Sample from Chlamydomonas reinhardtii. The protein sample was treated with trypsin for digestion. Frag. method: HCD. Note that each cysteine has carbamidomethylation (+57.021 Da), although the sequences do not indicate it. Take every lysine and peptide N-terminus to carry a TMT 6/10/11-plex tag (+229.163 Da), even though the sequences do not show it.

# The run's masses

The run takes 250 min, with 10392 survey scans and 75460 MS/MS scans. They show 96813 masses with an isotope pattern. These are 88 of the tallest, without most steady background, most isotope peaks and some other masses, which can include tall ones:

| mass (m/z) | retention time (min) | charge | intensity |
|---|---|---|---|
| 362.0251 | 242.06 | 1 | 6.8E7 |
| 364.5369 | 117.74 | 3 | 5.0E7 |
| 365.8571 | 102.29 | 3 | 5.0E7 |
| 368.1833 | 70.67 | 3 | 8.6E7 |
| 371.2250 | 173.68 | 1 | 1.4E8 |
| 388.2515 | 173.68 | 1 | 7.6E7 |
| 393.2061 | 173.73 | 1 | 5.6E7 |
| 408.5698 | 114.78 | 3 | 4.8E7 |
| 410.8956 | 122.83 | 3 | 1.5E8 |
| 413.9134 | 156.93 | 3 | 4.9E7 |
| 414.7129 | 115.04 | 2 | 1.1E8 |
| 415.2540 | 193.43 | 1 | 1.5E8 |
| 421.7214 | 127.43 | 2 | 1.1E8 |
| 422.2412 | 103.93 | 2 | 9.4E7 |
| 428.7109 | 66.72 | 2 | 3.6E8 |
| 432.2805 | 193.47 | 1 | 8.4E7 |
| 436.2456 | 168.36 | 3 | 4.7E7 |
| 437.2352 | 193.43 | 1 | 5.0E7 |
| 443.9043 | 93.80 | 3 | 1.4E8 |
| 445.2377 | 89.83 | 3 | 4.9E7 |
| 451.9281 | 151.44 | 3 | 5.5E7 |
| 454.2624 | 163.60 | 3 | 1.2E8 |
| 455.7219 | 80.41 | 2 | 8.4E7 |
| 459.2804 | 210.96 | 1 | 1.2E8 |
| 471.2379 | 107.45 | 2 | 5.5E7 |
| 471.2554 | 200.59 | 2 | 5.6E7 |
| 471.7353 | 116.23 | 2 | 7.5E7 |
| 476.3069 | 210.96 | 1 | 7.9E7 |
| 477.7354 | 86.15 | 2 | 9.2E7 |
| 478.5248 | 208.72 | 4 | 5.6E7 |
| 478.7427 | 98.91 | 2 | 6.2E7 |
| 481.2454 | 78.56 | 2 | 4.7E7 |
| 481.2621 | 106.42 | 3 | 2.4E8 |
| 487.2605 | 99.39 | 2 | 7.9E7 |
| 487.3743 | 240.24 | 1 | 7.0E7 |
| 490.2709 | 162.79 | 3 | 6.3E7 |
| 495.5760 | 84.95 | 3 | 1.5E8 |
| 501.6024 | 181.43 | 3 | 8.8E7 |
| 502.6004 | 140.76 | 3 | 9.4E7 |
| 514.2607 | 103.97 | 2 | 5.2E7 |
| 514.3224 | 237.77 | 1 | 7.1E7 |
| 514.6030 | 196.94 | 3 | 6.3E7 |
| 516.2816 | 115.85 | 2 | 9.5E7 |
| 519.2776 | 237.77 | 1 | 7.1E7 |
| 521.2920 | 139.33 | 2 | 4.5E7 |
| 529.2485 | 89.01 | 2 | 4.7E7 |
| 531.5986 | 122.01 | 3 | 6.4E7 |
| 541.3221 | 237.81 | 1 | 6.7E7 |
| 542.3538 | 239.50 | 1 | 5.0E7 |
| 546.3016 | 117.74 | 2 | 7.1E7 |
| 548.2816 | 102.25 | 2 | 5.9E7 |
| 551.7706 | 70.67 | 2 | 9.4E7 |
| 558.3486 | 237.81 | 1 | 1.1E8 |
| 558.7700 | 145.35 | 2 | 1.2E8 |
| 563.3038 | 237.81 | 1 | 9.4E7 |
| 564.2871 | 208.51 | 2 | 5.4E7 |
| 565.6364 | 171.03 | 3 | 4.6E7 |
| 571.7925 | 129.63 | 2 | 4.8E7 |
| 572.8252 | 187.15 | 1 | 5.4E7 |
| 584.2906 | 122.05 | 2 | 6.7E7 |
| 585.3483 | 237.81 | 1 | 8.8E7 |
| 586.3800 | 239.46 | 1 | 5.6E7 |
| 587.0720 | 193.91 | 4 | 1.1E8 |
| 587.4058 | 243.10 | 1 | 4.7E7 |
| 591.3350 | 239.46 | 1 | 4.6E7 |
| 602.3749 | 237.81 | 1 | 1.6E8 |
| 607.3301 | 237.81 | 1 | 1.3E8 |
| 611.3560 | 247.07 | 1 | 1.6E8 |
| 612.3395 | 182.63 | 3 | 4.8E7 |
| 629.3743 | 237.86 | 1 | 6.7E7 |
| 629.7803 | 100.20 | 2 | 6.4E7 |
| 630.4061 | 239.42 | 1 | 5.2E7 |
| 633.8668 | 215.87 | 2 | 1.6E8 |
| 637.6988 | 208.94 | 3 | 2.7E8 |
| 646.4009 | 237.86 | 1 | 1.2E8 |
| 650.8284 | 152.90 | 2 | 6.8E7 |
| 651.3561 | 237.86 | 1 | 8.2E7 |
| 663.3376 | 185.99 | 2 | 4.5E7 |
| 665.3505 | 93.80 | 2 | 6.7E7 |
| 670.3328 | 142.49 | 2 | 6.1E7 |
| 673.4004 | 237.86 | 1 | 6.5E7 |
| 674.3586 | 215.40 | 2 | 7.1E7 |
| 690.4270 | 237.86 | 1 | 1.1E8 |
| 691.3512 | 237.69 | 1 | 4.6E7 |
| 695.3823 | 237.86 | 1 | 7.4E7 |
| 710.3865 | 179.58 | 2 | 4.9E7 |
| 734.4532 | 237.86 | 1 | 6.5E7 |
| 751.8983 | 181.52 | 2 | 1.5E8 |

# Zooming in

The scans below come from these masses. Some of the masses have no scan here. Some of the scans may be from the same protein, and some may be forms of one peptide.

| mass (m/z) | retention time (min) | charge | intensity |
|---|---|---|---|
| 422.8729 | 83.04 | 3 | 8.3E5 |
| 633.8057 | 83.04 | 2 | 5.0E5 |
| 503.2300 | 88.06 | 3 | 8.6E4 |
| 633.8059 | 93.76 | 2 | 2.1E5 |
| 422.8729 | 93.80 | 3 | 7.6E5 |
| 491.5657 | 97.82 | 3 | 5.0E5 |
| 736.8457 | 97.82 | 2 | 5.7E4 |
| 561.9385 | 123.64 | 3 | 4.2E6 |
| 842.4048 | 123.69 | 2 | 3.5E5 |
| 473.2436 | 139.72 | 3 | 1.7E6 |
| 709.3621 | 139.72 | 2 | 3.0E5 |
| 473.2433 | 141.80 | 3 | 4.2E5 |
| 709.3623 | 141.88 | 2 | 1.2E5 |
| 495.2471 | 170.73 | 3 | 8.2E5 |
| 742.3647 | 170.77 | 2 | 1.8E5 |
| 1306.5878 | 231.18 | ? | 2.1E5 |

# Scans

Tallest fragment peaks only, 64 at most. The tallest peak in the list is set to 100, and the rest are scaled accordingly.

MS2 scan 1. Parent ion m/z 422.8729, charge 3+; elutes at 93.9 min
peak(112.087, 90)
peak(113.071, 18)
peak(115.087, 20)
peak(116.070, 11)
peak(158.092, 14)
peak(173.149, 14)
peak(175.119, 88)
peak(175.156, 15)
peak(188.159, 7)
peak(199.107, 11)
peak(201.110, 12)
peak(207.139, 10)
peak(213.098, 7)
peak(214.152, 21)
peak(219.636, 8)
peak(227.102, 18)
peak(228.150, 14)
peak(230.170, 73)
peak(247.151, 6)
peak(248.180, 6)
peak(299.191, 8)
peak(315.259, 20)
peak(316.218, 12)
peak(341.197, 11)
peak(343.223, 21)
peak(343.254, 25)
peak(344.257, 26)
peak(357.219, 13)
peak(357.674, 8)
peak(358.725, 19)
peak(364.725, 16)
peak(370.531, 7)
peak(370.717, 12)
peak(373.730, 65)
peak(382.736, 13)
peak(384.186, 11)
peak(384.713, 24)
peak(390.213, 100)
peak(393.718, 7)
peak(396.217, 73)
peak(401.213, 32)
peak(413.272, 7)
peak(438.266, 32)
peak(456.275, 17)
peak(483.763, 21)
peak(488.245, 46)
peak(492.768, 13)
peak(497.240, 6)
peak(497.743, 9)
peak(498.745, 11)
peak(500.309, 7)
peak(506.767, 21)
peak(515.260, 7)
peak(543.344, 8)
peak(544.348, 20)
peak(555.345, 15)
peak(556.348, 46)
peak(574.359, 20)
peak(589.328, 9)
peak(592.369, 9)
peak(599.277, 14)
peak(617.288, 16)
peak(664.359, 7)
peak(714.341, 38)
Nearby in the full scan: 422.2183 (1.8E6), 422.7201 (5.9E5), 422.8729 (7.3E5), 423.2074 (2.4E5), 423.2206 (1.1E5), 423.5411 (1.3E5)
Marked peaks:
immonium R-NH3	112.087
y1-NH3	158.092
y1	175.119
y3++	201.110
b2-H3PO4++	228.150
whole tag	230.170
b4-H3PO4++	341.197
y6++	357.674
y3-NH3	384.186
b5-H3PO4++	384.713
precursor-H3PO4+++	390.213
y3	401.213
y4	488.245
y5-H2O	599.277
y5	617.288
y6	714.341
Candidate peptides:
- S[Phospho]RPESPER - secure, 99%

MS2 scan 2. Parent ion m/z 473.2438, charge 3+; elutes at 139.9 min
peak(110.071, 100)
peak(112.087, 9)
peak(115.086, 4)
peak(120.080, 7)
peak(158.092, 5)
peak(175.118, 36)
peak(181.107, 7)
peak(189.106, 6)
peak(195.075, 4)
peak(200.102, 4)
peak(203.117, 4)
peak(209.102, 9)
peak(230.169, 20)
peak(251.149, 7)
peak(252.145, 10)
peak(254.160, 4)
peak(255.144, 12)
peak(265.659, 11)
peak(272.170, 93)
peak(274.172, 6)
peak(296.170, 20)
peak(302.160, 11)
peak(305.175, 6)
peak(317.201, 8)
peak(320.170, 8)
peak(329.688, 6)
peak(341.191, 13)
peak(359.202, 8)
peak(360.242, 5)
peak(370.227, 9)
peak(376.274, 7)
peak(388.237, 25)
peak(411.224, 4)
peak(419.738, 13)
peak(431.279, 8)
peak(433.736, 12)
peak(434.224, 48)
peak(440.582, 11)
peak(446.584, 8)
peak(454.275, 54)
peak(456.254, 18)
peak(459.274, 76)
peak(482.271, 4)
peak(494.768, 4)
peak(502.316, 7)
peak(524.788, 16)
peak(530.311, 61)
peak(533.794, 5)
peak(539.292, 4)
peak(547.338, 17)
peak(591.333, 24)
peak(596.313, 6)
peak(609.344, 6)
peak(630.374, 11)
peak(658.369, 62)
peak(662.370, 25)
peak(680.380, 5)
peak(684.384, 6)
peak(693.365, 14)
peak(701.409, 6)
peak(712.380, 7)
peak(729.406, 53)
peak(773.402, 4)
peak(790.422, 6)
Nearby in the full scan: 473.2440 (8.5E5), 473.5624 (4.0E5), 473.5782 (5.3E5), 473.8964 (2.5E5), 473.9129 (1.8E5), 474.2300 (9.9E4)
Marked peaks:
immonium H	110.071
immonium R-NH3	112.087
y1-NH3	158.092
y1	175.118
AH-CO internal	181.107
AQ internal	200.102
AH internal	209.102
whole tag	230.169
HL internal	251.149
y2-H2O	254.160
y2-NH3	255.144
y2	272.170
y5-H3PO4++	296.170
b1	317.201
y3-H3PO4	341.191
a2	360.242
b2-H2O	370.227
b2	388.237
a3	431.279
b7++	433.736
precursor-H3PO4+++	440.582
y4-H3PO4	454.275
b3	459.274
a4	502.316
b9-H3PO4++	524.788
b4	530.311
y5-H3PO4	591.333
a5	630.374
b5	658.369
y6-H3PO4	662.370
a6	701.409
b6-NH3	712.380
b6	729.406
y7-H3PO4	790.422
Candidate peptides:
- SAAAQAHLS[Phospho]PR - secure, 99%

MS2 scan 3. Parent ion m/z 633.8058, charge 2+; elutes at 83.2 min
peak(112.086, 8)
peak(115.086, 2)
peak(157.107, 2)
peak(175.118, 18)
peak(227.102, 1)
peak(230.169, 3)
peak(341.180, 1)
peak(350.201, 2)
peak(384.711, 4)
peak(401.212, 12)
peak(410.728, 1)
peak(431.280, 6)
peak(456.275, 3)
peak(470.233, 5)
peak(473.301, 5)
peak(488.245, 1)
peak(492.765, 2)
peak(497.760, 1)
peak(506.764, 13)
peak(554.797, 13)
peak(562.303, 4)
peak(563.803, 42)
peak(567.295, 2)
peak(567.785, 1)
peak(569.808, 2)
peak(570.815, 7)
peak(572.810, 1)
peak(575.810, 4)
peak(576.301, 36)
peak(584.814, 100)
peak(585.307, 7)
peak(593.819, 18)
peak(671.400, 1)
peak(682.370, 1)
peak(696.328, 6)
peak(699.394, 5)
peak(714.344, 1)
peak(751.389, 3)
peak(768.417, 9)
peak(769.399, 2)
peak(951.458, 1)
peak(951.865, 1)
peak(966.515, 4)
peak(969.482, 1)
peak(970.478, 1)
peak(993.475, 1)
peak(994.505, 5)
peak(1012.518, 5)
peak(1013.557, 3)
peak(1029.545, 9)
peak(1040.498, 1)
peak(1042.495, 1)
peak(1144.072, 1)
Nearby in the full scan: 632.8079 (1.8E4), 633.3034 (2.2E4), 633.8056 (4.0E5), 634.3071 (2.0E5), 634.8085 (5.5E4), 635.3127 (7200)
Marked peaks:
immonium R-NH3	112.086
y1-H2O	157.107
y1	175.118
PE internal	227.102
whole tag	230.169
b4++	350.201
b5-H3PO4++	384.711
y3	401.212
b2-NH3	456.275
y4-H3PO4	470.233
b2	473.301
b7-H3PO4++	497.760
precursor-H3PO4++	584.814
a4	671.400
b4-NH3	682.370
y6-H3PO4	696.328
b4	699.394
b5-H3PO4	768.417
b7-H3PO4	994.505
Candidate peptides:
- SRPES[Phospho]PER - probable, 95%

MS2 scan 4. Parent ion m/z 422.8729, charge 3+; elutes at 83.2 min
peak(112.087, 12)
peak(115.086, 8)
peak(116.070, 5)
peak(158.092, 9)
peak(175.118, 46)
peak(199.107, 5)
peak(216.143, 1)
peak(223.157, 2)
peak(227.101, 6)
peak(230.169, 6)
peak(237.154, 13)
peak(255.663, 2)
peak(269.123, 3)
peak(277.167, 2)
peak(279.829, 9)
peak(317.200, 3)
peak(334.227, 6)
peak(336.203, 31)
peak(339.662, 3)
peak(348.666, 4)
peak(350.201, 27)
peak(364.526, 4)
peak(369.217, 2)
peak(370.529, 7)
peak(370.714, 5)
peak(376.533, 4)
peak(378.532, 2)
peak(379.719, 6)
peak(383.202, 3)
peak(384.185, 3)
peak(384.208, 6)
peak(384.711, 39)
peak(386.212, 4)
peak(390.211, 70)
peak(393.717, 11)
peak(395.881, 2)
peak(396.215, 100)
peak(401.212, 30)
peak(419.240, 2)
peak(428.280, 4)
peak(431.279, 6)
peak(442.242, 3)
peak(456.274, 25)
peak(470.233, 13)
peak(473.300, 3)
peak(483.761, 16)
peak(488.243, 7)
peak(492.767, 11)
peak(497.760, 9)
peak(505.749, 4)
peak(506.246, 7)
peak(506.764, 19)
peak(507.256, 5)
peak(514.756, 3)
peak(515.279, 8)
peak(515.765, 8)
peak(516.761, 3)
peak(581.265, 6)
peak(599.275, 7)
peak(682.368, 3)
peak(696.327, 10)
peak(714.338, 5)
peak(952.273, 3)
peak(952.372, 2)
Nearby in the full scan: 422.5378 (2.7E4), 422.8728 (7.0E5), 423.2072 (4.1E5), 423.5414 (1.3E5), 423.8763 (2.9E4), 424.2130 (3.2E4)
The same neutral mass as scan 3, at another charge and at about the same time. The peaks in common include that scan's b2, b4++, y1 and y3.
Marked peaks:
immonium R-NH3	112.087
y1-NH3	158.092
y1	175.118
PE-CO internal	199.107
PE internal	227.101
whole tag	230.169
b2++	237.154
b3-NH3++	277.167
b1	317.200
y6-H3PO4++	348.666
b4++	350.201
y3-H2O	383.202
y3-NH3	384.185
b5-H3PO4++	384.711
precursor-H3PO4+++	390.211
y3	401.212
b2-NH3	456.274
y4-H3PO4	470.233
b2	473.300
b7-H3PO4++	497.760
y5-H3PO4	599.275
b4-NH3	682.368
y6-H3PO4	696.327
Candidate peptides:
- SRPES[Phospho]PER - secure, 99%

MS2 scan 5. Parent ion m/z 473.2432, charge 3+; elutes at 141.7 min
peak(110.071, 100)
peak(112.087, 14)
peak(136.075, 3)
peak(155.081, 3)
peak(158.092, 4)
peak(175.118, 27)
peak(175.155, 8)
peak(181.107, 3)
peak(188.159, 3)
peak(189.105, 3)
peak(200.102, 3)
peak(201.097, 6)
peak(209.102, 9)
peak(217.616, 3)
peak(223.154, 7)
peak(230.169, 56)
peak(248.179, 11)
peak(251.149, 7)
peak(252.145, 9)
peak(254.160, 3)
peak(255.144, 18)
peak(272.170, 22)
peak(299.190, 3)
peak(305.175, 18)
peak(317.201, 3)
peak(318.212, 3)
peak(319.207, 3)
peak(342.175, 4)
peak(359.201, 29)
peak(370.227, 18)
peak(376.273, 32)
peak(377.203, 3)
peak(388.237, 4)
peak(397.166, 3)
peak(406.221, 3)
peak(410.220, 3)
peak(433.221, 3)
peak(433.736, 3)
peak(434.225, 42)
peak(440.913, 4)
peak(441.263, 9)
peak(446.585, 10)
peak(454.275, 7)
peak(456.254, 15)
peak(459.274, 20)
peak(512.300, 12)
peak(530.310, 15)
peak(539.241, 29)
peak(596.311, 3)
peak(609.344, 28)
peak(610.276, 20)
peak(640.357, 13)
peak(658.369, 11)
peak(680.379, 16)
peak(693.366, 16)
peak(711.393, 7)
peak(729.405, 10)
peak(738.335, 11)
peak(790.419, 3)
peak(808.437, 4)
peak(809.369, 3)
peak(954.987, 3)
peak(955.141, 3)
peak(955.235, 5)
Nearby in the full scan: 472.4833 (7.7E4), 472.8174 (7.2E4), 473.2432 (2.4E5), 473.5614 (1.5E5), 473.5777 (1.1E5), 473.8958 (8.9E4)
Marked peaks:
immonium H	110.071
immonium R-NH3	112.087
y1-NH3	158.092
y1	175.118
AH-CO internal	181.107
AQ internal	200.102
AH internal	209.102
HL-CO internal	223.154
whole tag	230.169
HL internal	251.149
y2-H2O	254.160
y2-NH3	255.144
y2	272.170
y5++	305.175
y3-NH3	342.175
y3	359.201
b2-H3PO4	370.227
b1	397.166
b3-H3PO4	441.263
y4-H2O	454.275
b4-H3PO4	512.300
b3	539.241
y5	609.344
b4	610.276
b5-H3PO4	640.357
y6	680.379
b6-H3PO4	711.393
b5	738.335
y7-H2O	790.419
y7	808.437
b6	809.369
Candidate peptides:
- S[Phospho]AAAQAHLSPR - secure, 99%

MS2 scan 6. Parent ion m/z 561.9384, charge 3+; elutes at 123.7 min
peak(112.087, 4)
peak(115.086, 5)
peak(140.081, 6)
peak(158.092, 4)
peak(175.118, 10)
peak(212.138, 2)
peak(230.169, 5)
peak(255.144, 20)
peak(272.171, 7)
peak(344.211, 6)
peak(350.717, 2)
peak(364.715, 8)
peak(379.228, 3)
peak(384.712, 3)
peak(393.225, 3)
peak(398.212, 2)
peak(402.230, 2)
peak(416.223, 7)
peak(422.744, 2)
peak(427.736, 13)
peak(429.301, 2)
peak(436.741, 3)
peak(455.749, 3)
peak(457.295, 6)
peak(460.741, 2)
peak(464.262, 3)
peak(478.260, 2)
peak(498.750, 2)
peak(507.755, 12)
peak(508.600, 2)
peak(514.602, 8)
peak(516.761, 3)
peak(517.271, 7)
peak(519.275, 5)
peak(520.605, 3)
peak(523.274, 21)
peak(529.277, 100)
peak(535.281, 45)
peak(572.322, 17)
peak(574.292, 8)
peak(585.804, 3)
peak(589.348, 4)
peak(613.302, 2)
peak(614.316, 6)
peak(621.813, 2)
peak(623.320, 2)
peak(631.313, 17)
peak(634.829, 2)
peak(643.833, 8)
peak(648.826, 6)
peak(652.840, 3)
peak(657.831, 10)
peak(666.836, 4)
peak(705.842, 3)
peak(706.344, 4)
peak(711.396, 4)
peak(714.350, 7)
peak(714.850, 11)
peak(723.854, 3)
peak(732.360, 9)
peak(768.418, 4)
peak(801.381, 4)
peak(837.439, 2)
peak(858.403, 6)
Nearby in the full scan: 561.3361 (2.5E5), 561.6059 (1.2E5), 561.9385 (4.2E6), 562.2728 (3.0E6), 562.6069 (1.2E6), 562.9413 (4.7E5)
Marked peaks:
immonium R-NH3	112.087
y1-NH3	158.092
y1	175.118
whole tag	230.169
y2-NH3	255.144
y2	272.171
b1	344.211
b4++	364.715
b5-NH3++	384.712
b5++	393.225
y4-H2O	398.212
y4	416.223
b6-H3PO4++	427.736
a2	429.301
b2	457.295
b7-H3PO4++	478.260
y11-H3PO4++	507.755
y5	517.271
precursor-H3PO4+++	529.277
b9-H3PO4++	535.281
b3	572.322
y6	574.292
b10-H3PO4++	585.804
y7-H2O	613.302
b11-H3PO4++	614.316
y13-H3PO4++	621.813
y7	631.313
b12-H3PO4++	657.831
b4-NH3	711.396
y8-H2O	714.350
y8	732.360
b5-NH3	768.418
y9-H3PO4	801.381
y10-H3PO4	858.403
Candidate peptides:
- NLDRGS[Phospho]TGGTGSPR - probable, 90%
- NLDRGST[Phospho]GGTGSPR - outside chance, 5%

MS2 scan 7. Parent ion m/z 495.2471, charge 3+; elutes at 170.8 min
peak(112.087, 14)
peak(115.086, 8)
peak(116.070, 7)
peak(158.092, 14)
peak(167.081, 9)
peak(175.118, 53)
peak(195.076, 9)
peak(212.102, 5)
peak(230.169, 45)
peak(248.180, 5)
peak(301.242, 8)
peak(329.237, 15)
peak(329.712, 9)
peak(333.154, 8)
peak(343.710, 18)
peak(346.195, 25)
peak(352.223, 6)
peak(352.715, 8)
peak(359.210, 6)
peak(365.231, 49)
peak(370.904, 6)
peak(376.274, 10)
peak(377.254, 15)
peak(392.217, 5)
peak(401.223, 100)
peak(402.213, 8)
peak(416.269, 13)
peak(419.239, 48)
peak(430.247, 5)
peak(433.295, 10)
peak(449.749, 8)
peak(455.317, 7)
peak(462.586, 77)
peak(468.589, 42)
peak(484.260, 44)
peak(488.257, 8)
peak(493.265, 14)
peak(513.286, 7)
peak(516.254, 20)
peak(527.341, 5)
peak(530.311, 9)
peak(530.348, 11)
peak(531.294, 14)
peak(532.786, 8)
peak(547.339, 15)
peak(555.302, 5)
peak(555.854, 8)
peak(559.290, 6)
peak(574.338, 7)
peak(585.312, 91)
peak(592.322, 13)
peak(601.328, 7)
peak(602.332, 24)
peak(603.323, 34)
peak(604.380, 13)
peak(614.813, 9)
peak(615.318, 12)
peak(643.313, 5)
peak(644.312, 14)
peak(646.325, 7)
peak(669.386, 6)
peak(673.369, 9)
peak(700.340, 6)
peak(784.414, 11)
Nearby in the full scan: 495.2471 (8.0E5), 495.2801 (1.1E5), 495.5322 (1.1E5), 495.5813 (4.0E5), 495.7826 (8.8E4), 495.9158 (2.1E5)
Marked peaks:
immonium R-NH3	112.087
y1-NH3	158.092
y1	175.118
whole tag	230.169
a1	301.242
b1	329.237
b4++	343.710
b5-H2O++	392.217
b5++	401.223
y3-NH3	402.213
b2	416.269
y3	419.239
b6++	449.749
precursor-H3PO4+++	462.586
b7-H3PO4++	484.260
y4-H3PO4	488.257
b3-NH3	513.286
b3	530.311
b8-H3PO4++	532.786
y5-H3PO4	585.312
b4-NH3	669.386
y6-H3PO4	700.340
b5-NH3	784.414
Candidate peptides:
- VSNRDPS[Phospho]PFR - secure, 99%

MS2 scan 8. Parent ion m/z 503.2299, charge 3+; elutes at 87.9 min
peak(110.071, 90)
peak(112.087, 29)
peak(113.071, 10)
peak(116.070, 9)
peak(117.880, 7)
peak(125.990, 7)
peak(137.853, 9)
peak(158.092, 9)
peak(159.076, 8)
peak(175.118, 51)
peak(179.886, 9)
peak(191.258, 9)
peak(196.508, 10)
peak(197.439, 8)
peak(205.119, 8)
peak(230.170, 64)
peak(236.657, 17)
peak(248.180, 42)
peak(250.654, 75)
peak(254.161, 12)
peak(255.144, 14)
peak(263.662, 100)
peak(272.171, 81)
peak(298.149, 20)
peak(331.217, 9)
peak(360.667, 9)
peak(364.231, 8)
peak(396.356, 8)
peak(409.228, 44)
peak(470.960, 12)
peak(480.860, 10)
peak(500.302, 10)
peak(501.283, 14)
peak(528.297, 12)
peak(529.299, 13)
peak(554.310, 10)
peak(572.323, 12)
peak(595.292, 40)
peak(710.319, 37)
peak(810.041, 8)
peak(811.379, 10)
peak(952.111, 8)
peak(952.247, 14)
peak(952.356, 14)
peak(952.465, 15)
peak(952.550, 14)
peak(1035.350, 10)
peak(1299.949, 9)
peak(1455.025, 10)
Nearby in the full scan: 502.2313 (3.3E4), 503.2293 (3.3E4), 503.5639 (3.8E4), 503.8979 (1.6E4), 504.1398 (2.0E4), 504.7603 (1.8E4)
Marked peaks:
immonium H	110.071
immonium R-NH3	112.087
y1-NH3	158.092
SA internal	159.076
y1	175.118
y3++	205.119
whole tag	230.170
y2-H2O	254.161
y2-NH3	255.144
y2	272.171
y5++	298.149
b1	331.217
y3	409.228
b3-H3PO4	501.283
b4-H3PO4	572.323
y5	595.292
y6	710.319
Candidate peptides:
- TT[Phospho]SAQDGEHPR - uncertain, 50%
- TTS[Phospho]AQDGEHPR - uncertain, 45%

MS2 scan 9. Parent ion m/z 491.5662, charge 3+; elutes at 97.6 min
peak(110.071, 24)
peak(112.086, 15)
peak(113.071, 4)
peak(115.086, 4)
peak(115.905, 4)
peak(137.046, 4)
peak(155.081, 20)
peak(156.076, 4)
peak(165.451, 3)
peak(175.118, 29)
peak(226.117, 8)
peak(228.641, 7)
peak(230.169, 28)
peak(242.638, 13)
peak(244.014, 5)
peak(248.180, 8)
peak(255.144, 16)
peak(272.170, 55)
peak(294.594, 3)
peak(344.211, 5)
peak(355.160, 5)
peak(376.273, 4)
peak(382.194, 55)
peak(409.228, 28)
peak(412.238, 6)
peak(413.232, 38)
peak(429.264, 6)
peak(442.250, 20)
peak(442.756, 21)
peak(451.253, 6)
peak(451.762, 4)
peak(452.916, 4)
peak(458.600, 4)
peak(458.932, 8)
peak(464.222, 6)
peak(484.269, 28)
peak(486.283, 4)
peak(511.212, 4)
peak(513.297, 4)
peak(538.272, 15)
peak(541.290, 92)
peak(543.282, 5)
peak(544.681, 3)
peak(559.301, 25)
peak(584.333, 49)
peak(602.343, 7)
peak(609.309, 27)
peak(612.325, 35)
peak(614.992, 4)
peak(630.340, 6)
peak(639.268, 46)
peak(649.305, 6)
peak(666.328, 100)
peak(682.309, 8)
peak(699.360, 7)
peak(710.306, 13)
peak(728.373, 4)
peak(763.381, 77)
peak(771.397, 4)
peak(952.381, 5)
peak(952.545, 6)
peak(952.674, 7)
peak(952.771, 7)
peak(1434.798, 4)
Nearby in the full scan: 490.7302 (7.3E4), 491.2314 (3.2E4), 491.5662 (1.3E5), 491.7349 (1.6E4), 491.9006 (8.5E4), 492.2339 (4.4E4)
Marked peaks:
immonium H	110.071
immonium R-NH3	112.086
PG internal	155.081
y1	175.118
GAP internal	226.117
whole tag	230.169
y2-NH3	255.144
y2	272.170
b2	344.211
PGAE internal	355.160
y7++	382.194
y3	409.228
b3-H3PO4	413.232
b4-H3PO4	484.269
b3	511.212
y4	538.272
b5-H3PO4	541.290
y5	609.309
b6-H3PO4	612.325
b5	639.268
y6-NH3	649.305
y6	666.328
a6	682.309
b6	710.306
y7	763.381
Candidate peptides:
- GGS[Phospho]AGAPGAEHPR - secure, 99%

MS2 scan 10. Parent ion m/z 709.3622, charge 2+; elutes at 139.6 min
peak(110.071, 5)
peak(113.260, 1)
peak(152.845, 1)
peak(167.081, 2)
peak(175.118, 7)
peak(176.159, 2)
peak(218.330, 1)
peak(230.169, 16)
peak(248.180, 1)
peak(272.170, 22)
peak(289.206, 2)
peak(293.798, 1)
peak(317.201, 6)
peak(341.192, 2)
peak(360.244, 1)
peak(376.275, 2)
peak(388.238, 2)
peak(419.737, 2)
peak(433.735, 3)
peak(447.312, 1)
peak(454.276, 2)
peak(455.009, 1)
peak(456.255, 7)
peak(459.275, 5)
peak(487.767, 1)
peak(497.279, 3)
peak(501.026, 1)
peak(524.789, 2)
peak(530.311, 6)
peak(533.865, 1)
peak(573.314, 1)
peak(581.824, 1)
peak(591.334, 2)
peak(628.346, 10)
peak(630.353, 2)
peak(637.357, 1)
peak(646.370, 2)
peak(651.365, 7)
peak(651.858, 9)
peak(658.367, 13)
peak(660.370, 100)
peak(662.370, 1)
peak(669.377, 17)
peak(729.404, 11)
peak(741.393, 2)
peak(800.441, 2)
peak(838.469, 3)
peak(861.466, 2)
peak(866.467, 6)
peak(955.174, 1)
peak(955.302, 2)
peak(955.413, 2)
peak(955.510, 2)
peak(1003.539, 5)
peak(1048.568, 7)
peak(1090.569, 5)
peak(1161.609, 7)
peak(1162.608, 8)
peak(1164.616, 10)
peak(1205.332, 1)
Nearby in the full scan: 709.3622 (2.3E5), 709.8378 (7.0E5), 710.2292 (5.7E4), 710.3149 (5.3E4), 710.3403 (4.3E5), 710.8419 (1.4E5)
Same neutral mass as scan 2, at another charge and at about the same time. Recurring here: that scan's b2, b3, b4, b5, b6, b7++, y1 and y2.
Marked peaks:
immonium H	110.071
y1	175.118
whole tag	230.169
y2	272.170
a1	289.206
b1	317.201
y3-H3PO4	341.192
a2	360.244
b2	388.238
b7++	433.735
y4-H3PO4	454.276
b3	459.275
b9-H3PO4++	524.789
b4	530.311
b10-H3PO4++	573.314
y5-H3PO4	591.334
b5	658.367
precursor-H3PO4++	660.370
y6-H3PO4	662.370
b6	729.404
a7	838.469
y8-H3PO4	861.466
b7	866.467
y10-H3PO4	1003.539
b9-H3PO4	1048.568
Candidate peptides:
- SAAAQAHLS[Phospho]PR - secure, 99%

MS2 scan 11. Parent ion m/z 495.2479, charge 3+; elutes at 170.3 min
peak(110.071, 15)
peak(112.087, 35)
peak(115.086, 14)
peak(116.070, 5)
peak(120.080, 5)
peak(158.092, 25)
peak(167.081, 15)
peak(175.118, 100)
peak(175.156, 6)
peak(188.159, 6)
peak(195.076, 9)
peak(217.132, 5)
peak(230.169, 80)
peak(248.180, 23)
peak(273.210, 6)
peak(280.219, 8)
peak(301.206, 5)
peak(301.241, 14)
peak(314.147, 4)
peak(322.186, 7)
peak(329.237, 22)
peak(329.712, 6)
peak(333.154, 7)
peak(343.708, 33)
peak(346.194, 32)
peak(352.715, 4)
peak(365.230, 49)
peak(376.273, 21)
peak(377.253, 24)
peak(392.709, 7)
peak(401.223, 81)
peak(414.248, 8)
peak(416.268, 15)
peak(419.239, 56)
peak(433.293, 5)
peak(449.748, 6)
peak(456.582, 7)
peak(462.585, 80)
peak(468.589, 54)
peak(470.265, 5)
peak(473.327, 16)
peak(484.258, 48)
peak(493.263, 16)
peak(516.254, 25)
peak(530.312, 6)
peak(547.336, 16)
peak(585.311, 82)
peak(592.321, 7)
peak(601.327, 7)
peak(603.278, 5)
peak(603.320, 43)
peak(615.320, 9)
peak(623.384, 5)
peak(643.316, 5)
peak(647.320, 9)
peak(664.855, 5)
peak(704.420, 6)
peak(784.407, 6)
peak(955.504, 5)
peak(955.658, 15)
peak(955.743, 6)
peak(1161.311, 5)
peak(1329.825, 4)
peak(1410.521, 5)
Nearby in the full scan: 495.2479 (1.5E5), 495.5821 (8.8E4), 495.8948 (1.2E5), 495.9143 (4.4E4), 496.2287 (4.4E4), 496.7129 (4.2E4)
The same precursor as scan 7. Shared peaks include scan 7's b1, b2, b3, b4++, b5++, b6++, y1 and y3.
Marked peaks:
immonium R-NH3	112.087
immonium F	120.080
y1-NH3	158.092
y1	175.118
whole tag	230.169
a1	301.241
y2	322.186
b1	329.237
b4++	343.708
b5-NH3++	392.709
b5++	401.223
b2	416.268
y3	419.239
b6++	449.748
precursor-H3PO4+++	462.585
b7-H3PO4++	484.258
b3	530.312
y5-H3PO4	585.311
b5-NH3	784.407
Candidate peptides:
- VSNRDPS[Phospho]PFR - secure, 99%

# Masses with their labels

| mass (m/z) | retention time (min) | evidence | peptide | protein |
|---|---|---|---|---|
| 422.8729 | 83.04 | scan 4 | SRPES[Phospho]PER | Uncharacterized protein (A0A2K3DSB2) |
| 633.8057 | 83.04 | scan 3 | SRPES[Phospho]PER | Uncharacterized protein (A0A2K3DSB2) |
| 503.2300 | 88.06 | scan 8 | TT[Phospho]SAQDGEHPR (site uncertain) | HNH nuclease domain-containing protein (A8ILS7) |
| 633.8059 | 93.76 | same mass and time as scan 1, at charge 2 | S[Phospho]RPESPER | Uncharacterized protein (A0A2K3DSB2) |
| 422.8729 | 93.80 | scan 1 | S[Phospho]RPESPER | Uncharacterized protein (A0A2K3DSB2) |
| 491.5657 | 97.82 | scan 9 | GGS[Phospho]AGAPGAEHPR | HNH nuclease domain-containing protein (A8ILS7) |
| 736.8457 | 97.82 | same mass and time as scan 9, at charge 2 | GGS[Phospho]AGAPGAEHPR | HNH nuclease domain-containing protein (A8ILS7) |
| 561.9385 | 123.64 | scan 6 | NLDRGS[Phospho]TGGTGSPR (site uncertain) | Uncharacterized protein (A0A2K3DSB2) |
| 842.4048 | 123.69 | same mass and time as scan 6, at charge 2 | NLDRGS[Phospho]TGGTGSPR (site uncertain) | Uncharacterized protein (A0A2K3DSB2) |
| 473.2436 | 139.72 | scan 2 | SAAAQAHLS[Phospho]PR | Uncharacterized protein (A0A2K3DSB2) |
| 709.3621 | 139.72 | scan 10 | SAAAQAHLS[Phospho]PR | Uncharacterized protein (A0A2K3DSB2) |
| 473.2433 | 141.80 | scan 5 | S[Phospho]AAAQAHLSPR | Uncharacterized protein (A0A2K3DSB2) |
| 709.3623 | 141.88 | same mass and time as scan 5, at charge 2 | S[Phospho]AAAQAHLSPR | Uncharacterized protein (A0A2K3DSB2) |
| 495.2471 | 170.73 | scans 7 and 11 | VSNRDPS[Phospho]PFR | Uncharacterized protein (A0A2K3DSB2) |
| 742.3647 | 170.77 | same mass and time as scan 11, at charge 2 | VSNRDPS[Phospho]PFR | Uncharacterized protein (A0A2K3DSB2) |
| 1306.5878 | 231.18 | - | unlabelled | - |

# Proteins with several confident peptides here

- Scans 1, 2, 3, 4, 5, 6, 7, 10 and 11: 4 peptides of Uncharacterized protein (CHLRE_05g243801v5, A0A2K3DSB2). These scans cover residues 486-509, 522-529 and 881-891 of its 1772 residues.
- Scans 8 and 9: 2 peptides of HNH nuclease domain-containing protein (CHLRE_12g491250v5, A8ILS7). These scans cover residues 144-167 of its 434 residues.